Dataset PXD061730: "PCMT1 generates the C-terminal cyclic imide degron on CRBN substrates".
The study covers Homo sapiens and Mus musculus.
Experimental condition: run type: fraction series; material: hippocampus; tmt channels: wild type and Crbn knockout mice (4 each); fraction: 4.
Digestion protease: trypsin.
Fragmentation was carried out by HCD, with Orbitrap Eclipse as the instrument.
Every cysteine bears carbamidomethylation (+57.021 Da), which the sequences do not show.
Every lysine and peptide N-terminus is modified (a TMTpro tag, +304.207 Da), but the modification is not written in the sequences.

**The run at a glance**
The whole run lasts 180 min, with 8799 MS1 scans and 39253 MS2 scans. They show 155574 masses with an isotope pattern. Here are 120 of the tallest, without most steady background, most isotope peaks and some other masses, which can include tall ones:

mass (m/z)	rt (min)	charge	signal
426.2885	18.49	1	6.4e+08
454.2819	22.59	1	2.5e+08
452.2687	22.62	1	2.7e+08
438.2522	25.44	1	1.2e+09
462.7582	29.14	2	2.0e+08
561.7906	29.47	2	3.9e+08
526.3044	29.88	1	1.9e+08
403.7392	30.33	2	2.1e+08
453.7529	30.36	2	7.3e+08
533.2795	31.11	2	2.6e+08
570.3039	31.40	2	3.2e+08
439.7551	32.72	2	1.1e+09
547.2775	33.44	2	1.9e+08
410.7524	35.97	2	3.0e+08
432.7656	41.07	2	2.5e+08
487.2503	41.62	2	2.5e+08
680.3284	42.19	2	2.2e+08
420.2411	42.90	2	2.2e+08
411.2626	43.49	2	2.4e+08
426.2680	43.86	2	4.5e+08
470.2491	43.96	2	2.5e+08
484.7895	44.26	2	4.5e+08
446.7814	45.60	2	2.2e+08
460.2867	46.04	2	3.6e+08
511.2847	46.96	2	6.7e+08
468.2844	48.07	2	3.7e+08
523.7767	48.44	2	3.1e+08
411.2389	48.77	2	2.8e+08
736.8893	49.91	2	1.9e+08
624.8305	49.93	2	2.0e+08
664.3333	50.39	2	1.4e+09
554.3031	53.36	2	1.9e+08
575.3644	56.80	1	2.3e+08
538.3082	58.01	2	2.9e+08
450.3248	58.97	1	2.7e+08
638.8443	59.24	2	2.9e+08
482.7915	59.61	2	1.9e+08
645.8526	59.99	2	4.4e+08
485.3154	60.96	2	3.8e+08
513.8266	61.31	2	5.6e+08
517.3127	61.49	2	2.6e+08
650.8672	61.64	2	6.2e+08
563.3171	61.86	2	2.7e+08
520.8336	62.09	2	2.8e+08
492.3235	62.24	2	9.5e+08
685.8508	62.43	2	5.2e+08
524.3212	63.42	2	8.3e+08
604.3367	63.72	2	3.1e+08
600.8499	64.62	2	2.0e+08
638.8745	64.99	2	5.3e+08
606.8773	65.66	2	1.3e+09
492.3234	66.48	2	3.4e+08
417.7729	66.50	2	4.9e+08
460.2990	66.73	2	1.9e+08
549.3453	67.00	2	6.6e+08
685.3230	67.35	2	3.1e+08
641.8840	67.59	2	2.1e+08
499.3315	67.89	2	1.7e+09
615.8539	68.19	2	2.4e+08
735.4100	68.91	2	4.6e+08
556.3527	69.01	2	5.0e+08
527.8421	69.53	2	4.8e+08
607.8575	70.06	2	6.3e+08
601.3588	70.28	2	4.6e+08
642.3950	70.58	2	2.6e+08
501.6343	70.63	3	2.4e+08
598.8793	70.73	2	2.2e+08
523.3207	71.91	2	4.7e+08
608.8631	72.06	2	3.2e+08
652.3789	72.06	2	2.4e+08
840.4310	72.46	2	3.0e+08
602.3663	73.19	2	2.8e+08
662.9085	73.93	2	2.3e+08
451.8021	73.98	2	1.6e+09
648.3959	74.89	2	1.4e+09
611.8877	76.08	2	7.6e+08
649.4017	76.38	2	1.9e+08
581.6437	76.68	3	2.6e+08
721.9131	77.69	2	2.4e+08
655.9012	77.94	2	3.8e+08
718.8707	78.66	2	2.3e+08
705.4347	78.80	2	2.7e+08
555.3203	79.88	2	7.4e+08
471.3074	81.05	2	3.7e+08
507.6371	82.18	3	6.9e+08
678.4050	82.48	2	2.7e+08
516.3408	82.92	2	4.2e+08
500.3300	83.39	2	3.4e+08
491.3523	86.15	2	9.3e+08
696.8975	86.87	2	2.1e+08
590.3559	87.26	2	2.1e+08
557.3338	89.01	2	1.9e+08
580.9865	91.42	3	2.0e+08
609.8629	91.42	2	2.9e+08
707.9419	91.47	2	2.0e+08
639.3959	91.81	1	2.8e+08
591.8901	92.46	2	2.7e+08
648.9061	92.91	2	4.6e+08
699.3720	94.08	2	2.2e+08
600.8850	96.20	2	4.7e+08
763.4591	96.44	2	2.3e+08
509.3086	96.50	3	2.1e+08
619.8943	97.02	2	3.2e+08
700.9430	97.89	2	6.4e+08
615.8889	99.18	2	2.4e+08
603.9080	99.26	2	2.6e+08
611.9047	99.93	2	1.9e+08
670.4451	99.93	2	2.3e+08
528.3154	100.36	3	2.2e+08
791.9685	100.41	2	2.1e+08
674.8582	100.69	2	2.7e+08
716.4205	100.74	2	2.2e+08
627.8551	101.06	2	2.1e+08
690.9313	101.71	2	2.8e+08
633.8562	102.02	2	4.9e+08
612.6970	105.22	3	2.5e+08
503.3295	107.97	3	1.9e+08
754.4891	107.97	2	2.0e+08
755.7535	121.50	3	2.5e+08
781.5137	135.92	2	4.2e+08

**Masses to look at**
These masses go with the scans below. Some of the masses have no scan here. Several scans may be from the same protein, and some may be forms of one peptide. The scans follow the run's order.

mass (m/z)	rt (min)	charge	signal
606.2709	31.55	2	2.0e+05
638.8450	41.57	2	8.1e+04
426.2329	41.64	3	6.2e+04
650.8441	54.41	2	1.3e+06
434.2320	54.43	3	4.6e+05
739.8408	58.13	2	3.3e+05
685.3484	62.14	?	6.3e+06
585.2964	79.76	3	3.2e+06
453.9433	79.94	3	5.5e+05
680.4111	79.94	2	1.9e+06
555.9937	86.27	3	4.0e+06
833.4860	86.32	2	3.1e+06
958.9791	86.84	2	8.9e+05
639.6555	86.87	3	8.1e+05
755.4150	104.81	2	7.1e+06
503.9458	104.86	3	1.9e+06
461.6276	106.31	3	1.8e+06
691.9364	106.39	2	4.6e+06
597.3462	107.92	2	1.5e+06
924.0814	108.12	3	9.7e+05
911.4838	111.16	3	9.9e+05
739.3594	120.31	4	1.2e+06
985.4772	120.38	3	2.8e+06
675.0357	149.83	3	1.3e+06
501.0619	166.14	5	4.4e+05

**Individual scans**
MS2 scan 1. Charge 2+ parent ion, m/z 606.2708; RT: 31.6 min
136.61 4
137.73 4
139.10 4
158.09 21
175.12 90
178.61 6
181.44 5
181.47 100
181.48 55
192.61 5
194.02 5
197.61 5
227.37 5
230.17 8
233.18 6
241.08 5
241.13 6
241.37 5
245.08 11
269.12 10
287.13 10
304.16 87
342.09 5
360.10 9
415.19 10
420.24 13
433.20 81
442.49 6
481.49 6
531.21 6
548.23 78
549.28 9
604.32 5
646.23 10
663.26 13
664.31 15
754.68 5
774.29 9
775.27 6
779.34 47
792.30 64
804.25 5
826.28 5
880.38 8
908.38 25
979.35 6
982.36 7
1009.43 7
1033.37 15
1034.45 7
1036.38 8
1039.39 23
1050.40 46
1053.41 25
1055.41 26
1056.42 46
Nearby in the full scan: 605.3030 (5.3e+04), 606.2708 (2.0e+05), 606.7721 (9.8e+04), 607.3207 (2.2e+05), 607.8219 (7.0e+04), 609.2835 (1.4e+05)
Likeliest peptide: DEDDEER, firm
Source protein: SRC kinase signaling inhibitor 1 (Srcin1, Q9QWI6)
Marked peaks:
175.12,y1
304.16,y2
433.20,y3
548.23,y4
663.26,y5
792.30,y6
420.24,b1
549.28,b2
664.31,b3
779.34,b4
908.38,b5
158.09,y1-NH3
287.13,y2-NH3
415.19,y3-H2O
531.21,y4-NH3
646.23,y5-NH3
774.29,y6-H2O
775.27,y6-NH3
880.38,a5
245.08,internal ED
342.09,internal EDD-H2O
360.10,internal EDD

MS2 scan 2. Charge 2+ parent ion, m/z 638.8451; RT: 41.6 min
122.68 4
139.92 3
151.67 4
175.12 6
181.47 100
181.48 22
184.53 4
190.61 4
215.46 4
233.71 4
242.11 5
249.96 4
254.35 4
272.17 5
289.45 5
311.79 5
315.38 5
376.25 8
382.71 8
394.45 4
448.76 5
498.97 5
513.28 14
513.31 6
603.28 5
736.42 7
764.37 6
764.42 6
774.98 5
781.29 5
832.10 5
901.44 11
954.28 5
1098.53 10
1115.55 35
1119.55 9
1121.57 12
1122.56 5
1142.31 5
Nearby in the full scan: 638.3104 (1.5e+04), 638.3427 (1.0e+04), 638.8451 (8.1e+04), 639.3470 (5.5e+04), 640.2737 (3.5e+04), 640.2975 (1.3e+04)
Likeliest peptide: AHGGHPGSPR, firm
Source protein: Proline-rich transmembrane protein 2 (Prrt2, E9PUL5)
Marked peaks:
175.12,y1
272.17,y2
513.28,y5
764.37,y8
901.44,y9
376.25,b1
513.31,b2
764.42,b5
382.71,b5^2+
736.42,a5

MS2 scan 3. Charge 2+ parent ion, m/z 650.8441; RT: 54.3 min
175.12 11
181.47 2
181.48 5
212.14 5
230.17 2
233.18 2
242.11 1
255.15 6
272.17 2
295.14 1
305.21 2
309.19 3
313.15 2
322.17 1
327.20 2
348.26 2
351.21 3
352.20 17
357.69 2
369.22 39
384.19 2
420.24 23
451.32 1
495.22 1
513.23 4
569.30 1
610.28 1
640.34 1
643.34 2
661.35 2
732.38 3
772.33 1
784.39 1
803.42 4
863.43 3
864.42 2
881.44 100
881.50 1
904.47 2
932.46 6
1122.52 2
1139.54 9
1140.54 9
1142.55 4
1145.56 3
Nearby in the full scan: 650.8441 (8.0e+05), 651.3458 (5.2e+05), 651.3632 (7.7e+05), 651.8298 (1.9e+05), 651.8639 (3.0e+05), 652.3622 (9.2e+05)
Likeliest peptide: DPGSAAEPPR, firm
Source protein: SR-related and CTD-associated factor 4 (Scaf4, Q7TSH6)
Marked peaks:
175.12,y1
272.17,y2
369.22,y3
569.30,y5
640.34,y6
784.39,y8
881.44,y9
420.24,b1
661.35,b4
732.38,b5
803.42,b6
932.46,b7
255.15,y2-NH3
351.21,y3-H2O
352.20,y3-NH3
384.19,y8-NH3^2+
863.43,y9-H2O
864.42,y9-NH3
643.34,b4-H2O
904.47,a7
242.11,internal PGS
313.15,internal PGSA
513.23,internal PGSAAE
305.21,cleaved tag

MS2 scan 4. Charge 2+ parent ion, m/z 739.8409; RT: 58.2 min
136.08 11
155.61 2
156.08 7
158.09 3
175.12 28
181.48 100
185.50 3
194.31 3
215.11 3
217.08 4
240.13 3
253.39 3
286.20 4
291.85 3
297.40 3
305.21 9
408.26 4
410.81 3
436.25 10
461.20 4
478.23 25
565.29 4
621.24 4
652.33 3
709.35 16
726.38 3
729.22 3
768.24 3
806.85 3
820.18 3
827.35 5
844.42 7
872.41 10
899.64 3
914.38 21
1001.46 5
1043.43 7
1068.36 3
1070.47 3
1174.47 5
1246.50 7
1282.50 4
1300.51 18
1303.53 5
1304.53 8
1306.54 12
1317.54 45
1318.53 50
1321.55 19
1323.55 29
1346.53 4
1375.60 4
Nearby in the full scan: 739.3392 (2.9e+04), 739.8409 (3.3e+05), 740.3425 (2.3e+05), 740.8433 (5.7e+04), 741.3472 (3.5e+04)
Likeliest peptide: MESGYESSER, firm
Source protein: Ubiquitin carboxyl-terminal hydrolase 54 (Usp54, Q8BL06)
Marked peaks:
175.12,y1
478.23,y4
827.35,y7
914.38,y8
1043.43,y9
436.25,b1
565.29,b2
652.33,b3
709.35,b4
872.41,b5
1001.46,b6
158.09,y1-NH3
461.20,y4-NH3
1070.47,b7-H2O
408.26,a1
844.42,a5
136.08,imm. Y
305.21,cleaved tag

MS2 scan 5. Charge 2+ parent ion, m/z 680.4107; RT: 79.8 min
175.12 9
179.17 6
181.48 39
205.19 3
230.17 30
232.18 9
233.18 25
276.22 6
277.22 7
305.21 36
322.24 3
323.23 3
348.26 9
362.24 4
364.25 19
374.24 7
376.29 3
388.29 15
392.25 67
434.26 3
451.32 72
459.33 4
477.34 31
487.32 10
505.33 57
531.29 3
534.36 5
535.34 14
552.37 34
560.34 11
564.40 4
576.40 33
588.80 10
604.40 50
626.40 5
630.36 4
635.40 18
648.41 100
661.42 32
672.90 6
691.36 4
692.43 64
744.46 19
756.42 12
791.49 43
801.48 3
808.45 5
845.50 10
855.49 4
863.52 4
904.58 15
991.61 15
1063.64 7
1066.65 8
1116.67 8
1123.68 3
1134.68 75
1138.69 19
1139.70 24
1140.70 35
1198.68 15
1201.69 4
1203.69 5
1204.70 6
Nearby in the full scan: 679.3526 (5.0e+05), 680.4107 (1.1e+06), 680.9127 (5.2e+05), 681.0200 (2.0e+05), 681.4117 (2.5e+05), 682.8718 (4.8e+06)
Likeliest peptide: SIVGM[Oxidation]TK, firm
Source protein: Sorting nexin-2 (Snx2, Q9CWK8)
Marked peaks:
451.32,y1
552.37,y2
756.42,y4
855.49,y5
392.25,b1
505.33,b2
604.40,b3
661.42,b4
808.45,b5
534.36,y2-H2O
535.34,y2-NH3
635.40,y3-CH4SO
692.43,y4-CH4SO
791.49,y5-CH4SO
904.58,y6-CH4SO
487.32,b2-H2O
744.46,b5-CH4SO
845.50,b6-CH4SO
364.25,a1
477.34,a2
576.40,a3
648.41,parent-CH4SO^2+
305.21,cleaved tag

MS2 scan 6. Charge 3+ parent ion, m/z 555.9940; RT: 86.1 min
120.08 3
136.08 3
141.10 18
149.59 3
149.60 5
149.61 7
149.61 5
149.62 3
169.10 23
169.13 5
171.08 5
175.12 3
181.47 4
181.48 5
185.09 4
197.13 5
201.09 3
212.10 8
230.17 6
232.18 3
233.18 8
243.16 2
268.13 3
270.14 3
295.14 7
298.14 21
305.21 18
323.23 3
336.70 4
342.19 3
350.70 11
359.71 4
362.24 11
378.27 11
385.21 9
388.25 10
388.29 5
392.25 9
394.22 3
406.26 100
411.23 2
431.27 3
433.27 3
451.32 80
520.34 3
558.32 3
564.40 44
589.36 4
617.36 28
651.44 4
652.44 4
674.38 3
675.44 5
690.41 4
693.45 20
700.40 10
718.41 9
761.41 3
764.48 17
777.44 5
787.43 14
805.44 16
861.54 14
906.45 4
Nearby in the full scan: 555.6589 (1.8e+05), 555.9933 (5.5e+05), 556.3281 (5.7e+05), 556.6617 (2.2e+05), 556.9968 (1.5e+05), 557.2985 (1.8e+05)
Likeliest peptide: TPNTSPAELK, firm
Source protein: Vitamin D-binding protein (Gc, P21614)
Marked peaks:
451.32,y1
564.40,y2
693.45,y3
764.48,y4
861.54,y5
431.27,y5^2+
406.26,b1
617.36,b3
718.41,b4
805.44,b5
675.44,y3-H2O
700.40,b4-H2O
787.43,b5-H2O
378.27,a1
589.36,a3
690.41,a4
777.44,a5
141.10,internal PA-CO
169.10,internal PA
185.09,internal SP
201.09,internal AE
212.10,internal PN
298.14,internal PAE
411.23,internal PAEL
305.21,cleaved tag

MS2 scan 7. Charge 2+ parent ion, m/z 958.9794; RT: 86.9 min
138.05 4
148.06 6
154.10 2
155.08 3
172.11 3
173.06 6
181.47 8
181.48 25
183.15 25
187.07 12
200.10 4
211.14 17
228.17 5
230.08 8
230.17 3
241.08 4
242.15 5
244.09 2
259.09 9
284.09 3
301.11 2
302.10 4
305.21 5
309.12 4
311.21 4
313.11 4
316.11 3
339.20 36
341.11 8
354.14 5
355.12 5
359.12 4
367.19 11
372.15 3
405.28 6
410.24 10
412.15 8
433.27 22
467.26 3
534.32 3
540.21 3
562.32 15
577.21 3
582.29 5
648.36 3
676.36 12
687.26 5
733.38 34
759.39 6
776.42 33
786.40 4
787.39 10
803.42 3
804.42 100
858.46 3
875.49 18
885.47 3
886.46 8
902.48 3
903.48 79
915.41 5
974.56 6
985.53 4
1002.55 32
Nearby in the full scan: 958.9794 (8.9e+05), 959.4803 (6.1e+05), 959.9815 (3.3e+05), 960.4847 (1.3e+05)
Likeliest peptide: QENGAVVPLQAGDGEE, firm
Source protein: Proline-rich transmembrane protein 2 (Prrt2, E9PUL5)
Marked peaks:
148.06,y1
577.21,y6
915.41,y9
433.27,b1
562.32,b2
676.36,b3
733.38,b4
804.42,b5
903.48,b6
1002.55,b7
259.09,y2-H2O
316.11,y3-H2O
687.26,y7-H2O
786.40,b5-H2O
787.39,b5-NH3
885.47,b6-H2O
886.46,b6-NH3
985.53,b7-NH3
405.28,a1
534.32,a2
648.36,a3
776.42,a5
875.49,a6
974.56,a7
172.11,internal QA-CO
173.06,internal GD
183.15,internal PL-CO
187.07,internal GE
200.10,internal QA
211.14,internal PL
230.08,internal GDG
242.15,internal LQ
244.09,internal EN
284.09,internal DGE-H2O
301.11,internal ENG
302.10,internal DGE
339.20,internal PLQ
359.12,internal GDGE
372.15,internal ENGA
410.24,internal PLQA
467.26,internal PLQAG
582.29,internal PLQAGD
305.21,cleaved tag

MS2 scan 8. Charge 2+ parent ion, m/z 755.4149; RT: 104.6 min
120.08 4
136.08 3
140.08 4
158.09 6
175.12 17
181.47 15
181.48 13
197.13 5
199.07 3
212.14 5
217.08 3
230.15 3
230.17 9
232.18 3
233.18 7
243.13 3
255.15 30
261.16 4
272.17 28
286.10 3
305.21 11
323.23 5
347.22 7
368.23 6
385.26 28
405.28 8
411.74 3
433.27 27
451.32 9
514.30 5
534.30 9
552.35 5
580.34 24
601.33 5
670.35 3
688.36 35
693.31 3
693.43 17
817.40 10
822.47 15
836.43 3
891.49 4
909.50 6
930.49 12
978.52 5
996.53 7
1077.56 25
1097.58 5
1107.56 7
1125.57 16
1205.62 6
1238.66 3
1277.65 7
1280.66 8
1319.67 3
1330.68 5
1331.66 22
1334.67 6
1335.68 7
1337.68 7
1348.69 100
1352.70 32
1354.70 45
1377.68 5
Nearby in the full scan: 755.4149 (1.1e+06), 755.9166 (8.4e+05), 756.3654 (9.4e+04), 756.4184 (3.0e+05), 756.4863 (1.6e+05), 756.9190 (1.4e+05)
Likeliest peptide: QFLESSELPR, firm
Source protein: Sorting nexin-2 (Snx2, Q9CWK8)
Marked peaks:
175.12,y1
272.17,y2
385.26,y3
514.30,y4
601.33,y5
688.36,y6
817.40,y7
930.49,y8
1077.56,y9
433.27,b1
580.34,b2
693.43,b3
822.47,b4
909.50,b5
996.53,b6
1125.57,b7
1238.66,b8
158.09,y1-NH3
255.15,y2-NH3
368.23,y3-NH3
670.35,y6-H2O
891.49,b5-H2O
978.52,b6-H2O
1107.56,b7-H2O
405.28,a1
552.35,a2
1097.58,a7
199.07,internal ES-H2O
217.08,internal ES
243.13,internal LE
261.16,internal FL
120.08,imm. F
305.21,cleaved tag

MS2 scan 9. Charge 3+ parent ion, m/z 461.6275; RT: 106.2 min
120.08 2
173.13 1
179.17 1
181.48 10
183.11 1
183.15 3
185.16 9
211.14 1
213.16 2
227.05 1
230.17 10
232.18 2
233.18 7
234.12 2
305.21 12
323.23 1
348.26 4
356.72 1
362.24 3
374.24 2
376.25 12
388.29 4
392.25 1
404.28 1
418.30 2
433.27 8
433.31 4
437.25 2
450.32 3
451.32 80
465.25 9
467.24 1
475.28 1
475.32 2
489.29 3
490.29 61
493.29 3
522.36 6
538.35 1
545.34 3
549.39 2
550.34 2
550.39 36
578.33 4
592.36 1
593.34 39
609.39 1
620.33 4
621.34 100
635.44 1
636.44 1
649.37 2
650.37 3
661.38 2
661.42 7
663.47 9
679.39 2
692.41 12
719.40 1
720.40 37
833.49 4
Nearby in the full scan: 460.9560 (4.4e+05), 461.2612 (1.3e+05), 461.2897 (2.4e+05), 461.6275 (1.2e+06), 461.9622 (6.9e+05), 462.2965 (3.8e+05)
Likeliest peptide: AGGMVLVK, firm
Source protein: SRC kinase signaling inhibitor 1 (Srcin1, Q9QWI6)
Marked peaks:
451.32,y1
550.39,y2
663.47,y3
376.25,b1
433.27,b2
490.29,b3
621.34,b4
720.40,b5
833.49,b6
433.31,y1-H2O
348.26,a1
593.34,a4
692.41,a5
185.16,internal VL-CO
213.16,internal VL
305.21,cleaved tag

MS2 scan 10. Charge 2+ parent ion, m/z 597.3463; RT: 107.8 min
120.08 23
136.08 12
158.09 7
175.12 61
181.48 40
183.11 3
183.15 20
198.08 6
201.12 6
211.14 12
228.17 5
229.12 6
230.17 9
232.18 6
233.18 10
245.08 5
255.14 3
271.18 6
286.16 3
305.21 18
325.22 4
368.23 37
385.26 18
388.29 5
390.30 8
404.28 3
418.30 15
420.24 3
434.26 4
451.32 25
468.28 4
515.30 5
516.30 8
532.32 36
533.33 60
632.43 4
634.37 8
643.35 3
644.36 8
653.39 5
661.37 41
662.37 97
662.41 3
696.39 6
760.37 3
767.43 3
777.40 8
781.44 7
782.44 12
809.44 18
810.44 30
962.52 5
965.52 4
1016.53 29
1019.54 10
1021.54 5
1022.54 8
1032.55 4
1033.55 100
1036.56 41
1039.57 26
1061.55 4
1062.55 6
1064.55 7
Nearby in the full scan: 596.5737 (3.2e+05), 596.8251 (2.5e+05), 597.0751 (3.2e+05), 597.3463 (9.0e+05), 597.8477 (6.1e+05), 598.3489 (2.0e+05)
Likeliest peptide: IDEFPIR, good
Source protein: Lysine-specific demethylase PHF2 (Phf2, Q9WTU0)
Marked peaks:
175.12,y1
385.26,y3
532.32,y4
661.37,y5
418.30,b1
533.33,b2
662.37,b3
809.44,b4
158.09,y1-NH3
271.18,y2-NH3
368.23,y3-NH3
515.30,y4-NH3
643.35,y5-H2O
644.36,b3-H2O
390.30,a1
634.37,a3
781.44,a4
183.15,internal PI-CO
211.14,internal PI
245.08,internal DE
120.08,imm. F
305.21,cleaved tag

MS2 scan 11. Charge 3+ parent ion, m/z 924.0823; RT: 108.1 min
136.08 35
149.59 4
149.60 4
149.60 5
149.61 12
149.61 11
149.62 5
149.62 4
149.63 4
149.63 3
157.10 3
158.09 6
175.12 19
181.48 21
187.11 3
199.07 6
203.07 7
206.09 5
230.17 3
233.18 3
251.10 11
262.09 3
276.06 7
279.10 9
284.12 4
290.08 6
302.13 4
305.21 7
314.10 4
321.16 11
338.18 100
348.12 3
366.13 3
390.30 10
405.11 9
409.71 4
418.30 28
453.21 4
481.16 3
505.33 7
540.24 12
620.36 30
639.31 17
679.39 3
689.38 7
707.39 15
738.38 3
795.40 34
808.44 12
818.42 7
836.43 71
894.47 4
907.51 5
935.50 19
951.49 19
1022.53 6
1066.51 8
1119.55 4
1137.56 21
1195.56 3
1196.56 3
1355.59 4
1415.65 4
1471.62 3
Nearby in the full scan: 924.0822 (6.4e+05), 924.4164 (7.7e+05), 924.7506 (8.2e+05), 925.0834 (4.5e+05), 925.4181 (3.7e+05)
Likeliest peptide: ISDSEVSDYDCEDGVGVVSDYR, firm
Source protein: Regulating synaptic membrane exocytosis protein 2 (Rims2, Q9EQZ7)
Marked peaks:
175.12,y1
338.18,y2
453.21,y3
540.24,y4
639.31,y5
738.38,y6
795.40,y7
894.47,y8
951.49,y9
1066.51,y10
1195.56,y11
1355.59,y12
418.30,b1
505.33,b2
620.36,b3
707.39,b4
836.43,b5
935.50,b6
1022.53,b7
1137.56,b8
1415.65,b10
158.09,y1-NH3
321.16,y2-NH3
689.38,b4-H2O
818.42,b5-H2O
1119.55,b8-H2O
390.30,a1
679.39,a4
808.44,a5
907.51,a6
157.10,internal GV
187.11,internal VS
203.07,internal SD
251.10,internal DY-CO
262.09,internal CE-CO
276.06,internal DC
279.10,internal DY
284.12,internal VSD-H2O
290.08,internal CE
302.13,internal VSD
348.12,internal SDY-H2O
366.13,internal SDY
405.11,internal DCE
481.16,internal SDYD
136.08,imm. Y
305.21,cleaved tag
1196.56,y11 13C

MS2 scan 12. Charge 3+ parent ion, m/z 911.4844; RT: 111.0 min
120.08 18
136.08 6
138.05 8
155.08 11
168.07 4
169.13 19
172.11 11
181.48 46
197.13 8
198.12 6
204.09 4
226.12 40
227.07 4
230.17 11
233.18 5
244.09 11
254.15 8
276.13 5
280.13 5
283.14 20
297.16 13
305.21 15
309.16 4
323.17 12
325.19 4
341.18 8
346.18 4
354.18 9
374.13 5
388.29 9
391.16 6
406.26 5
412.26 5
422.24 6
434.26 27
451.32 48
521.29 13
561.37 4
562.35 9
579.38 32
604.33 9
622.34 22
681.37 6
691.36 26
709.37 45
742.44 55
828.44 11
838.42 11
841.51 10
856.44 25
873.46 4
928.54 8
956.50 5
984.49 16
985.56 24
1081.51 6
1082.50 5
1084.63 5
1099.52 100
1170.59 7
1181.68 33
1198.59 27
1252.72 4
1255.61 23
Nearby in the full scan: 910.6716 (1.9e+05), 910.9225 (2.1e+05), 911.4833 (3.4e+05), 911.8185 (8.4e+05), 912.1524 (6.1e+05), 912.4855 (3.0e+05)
Likeliest peptide: ESTSFQDVGPQAPVGSVYQK, firm
Source protein: Drebrin-like protein (Dbnl, Q62418)
Marked peaks:
451.32,y1
579.38,y2
742.44,y3
841.51,y4
928.54,y5
985.56,y6
1084.63,y7
1181.68,y8
1252.72,y9
434.26,b1
521.29,b2
622.34,b3
709.37,b4
856.44,b5
984.49,b6
1099.52,b7
1198.59,b8
1255.61,b9
561.37,y2-H2O
562.35,y2-NH3
604.33,b3-H2O
691.36,b4-H2O
838.42,b5-H2O
1081.51,b7-H2O
1082.50,b7-NH3
406.26,a1
681.37,a4
828.44,a5
956.50,a6
1170.59,a8
155.08,internal GP
169.13,internal PV-CO
197.13,internal PV
198.12,internal PQ-CO
226.12,internal PQ
244.09,internal QD
254.15,internal VGP
276.13,internal FQ
283.14,internal GPQ
297.16,internal PQA
325.19,internal APVG
341.18,internal PVGS
354.18,internal GPQA
391.16,internal FQD
120.08,imm. F
136.08,imm. Y
305.21,cleaved tag

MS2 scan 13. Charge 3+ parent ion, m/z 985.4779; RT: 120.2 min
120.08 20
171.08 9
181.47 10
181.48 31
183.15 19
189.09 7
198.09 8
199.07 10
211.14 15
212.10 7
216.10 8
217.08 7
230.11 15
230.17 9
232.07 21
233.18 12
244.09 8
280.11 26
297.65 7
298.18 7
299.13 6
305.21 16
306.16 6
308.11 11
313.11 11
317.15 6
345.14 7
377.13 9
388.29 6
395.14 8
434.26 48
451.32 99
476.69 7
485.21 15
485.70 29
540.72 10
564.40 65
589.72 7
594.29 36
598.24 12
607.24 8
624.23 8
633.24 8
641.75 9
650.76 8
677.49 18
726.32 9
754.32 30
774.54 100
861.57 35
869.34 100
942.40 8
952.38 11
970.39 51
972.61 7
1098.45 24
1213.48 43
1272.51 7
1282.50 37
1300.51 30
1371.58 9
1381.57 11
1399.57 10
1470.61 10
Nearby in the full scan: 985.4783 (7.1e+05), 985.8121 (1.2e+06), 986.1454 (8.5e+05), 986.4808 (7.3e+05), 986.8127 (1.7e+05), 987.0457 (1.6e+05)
Likeliest peptide: ECCDTQDSVACFSTQSPLLK, firm
Source protein: Vitamin D-binding protein (Gc, P21614)
Marked peaks:
451.32,y1
564.40,y2
677.49,y3
774.54,y4
861.57,y5
434.26,b1
594.29,b2
754.32,b3
869.34,b4
970.39,b5
1098.45,b6
1213.48,b7
1300.51,b8
1399.57,b9
1470.61,b10
972.61,y6-NH3
952.38,b5-H2O
1282.50,b8-H2O
1381.57,b9-H2O
726.32,a3
942.40,a5
1272.51,a8
1371.58,a9
171.08,internal ST-H2O
183.15,internal PL-CO
189.09,internal ST
198.09,internal QS-H2O
199.07,internal DT-H2O
211.14,internal PL
212.10,internal TQ-H2O
216.10,internal QS
217.08,internal DT
230.11,internal TQ
232.07,internal AC
244.09,internal QD
280.11,internal CF-CO
298.18,internal SPL
299.13,internal STQ-H2O
308.11,internal CF
317.15,internal STQ
345.14,internal DTQ
377.13,internal CFS-H2O
395.14,internal CFS
120.08,imm. F
305.21,cleaved tag

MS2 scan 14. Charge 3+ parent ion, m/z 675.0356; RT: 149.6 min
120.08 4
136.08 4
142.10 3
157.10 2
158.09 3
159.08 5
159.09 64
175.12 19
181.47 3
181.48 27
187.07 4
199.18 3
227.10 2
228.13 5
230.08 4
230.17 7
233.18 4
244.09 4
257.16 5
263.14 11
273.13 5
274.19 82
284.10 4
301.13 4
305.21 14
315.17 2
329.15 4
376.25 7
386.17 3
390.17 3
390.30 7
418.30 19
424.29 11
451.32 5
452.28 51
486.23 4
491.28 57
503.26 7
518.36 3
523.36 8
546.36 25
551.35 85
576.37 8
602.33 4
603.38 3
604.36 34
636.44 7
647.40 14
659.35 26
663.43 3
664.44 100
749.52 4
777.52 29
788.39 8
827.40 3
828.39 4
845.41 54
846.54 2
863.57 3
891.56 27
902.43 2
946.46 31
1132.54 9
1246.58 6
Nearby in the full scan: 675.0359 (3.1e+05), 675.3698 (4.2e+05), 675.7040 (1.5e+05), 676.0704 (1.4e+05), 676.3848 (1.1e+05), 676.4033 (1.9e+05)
Likeliest peptide: FVLINWTGEGVNDVR, firm
Source protein: Drebrin-like protein (Dbnl, Q62418)
Marked peaks:
175.12,y1
274.19,y2
503.26,y4
602.33,y5
659.35,y6
788.39,y7
845.41,y8
946.46,y9
1132.54,y10
1246.58,y11
452.28,b1
551.35,b2
664.44,b3
777.52,b4
891.56,b5
158.09,y1-NH3
257.16,y2-NH3
486.23,y4-NH3
827.40,y8-H2O
828.39,y8-NH3
424.29,a1
523.36,a2
636.44,a3
749.52,a4
863.57,a5
157.10,internal GV
159.08,internal TG
187.07,internal GE
228.13,internal IN
230.08,internal ND
244.09,internal GEG
273.13,internal NW-CO
301.13,internal NW
329.15,internal VND
386.17,internal GVND
120.08,imm. F
159.09,imm. W
305.21,cleaved tag

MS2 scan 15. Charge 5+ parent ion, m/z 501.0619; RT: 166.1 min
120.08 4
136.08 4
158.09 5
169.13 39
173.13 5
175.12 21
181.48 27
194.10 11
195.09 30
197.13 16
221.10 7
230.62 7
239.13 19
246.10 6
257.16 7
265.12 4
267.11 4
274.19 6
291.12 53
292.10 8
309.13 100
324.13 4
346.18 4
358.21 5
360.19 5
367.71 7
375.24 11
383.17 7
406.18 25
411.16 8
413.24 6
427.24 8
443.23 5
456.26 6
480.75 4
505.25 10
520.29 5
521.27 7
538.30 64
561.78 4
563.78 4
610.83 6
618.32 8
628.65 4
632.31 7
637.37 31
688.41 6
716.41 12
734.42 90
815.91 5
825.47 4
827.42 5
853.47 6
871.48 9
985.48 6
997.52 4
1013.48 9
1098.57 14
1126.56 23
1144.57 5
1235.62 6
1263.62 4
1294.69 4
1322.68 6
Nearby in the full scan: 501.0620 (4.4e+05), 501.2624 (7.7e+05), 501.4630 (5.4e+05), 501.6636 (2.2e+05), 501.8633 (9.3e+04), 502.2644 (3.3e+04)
Likeliest peptide: no reliable match

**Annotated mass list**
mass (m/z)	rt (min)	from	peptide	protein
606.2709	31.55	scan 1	DEDDEER	Srcin1
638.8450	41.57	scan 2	AHGGHPGSPR	Prrt2
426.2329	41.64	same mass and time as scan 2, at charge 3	AHGGHPGSPR	Prrt2
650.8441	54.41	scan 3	DPGSAAEPPR	Scaf4
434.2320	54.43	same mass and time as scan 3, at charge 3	DPGSAAEPPR	Scaf4
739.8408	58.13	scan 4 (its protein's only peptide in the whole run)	MESGYESSER	Usp54 (rests on one peptide)
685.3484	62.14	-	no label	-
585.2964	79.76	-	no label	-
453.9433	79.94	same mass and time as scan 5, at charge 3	SIVGM[Oxidation]TK	Snx2
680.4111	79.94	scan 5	SIVGM[Oxidation]TK	Snx2
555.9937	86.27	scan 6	TPNTSPAELK	Gc
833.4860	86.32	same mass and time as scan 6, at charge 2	TPNTSPAELK	Gc
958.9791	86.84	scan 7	QENGAVVPLQAGDGEE	Prrt2
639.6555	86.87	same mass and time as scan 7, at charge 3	QENGAVVPLQAGDGEE	Prrt2
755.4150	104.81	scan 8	QFLESSELPR	Snx2
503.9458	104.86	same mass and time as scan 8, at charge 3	QFLESSELPR	Snx2
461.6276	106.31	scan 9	AGGMVLVK	Srcin1
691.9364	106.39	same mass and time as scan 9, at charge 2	AGGMVLVK	Srcin1
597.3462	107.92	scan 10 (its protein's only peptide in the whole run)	IDEFPIR	Phf2 (rests on one peptide)
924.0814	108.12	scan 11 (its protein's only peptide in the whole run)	ISDSEVSDYDCEDGVGVVSDYR	Rims2 (rests on one peptide)
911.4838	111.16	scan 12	ESTSFQDVGPQAPVGSVYQK	Dbnl
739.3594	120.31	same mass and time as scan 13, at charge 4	ECCDTQDSVACFSTQSPLLK	Gc
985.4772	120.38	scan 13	ECCDTQDSVACFSTQSPLLK	Gc
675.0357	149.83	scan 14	FVLINWTGEGVNDVR	Dbnl
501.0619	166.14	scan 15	no label	-

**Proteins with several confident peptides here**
- Scans 1 and 9: 2 peptides of SRC kinase signaling inhibitor 1 (Srcin1, Q9QWI6). These scans cover residues 452-459 and 1145-1151 of its 1250 residues.
- Scans 2 and 7: 2 peptides of Proline-rich transmembrane protein 2 (Prrt2, E9PUL5). These scans cover residues 185-200 and 237-246 of its 346 residues.
- Scans 5 and 8: 2 peptides of Sorting nexin-2 (Snx2, Q9CWK8). These scans cover residues 212-218 and 260-269 of its 519 residues.
- Scans 6 and 13: 2 peptides of Vitamin D-binding protein (Gc, P21614). These scans cover residues 374-393 and 430-439 of its 476 residues.
- Scans 12 and 14: 2 peptides of Drebrin-like protein (Dbnl, Q62418). These scans cover residues 79-93 and 145-164 of its 436 residues.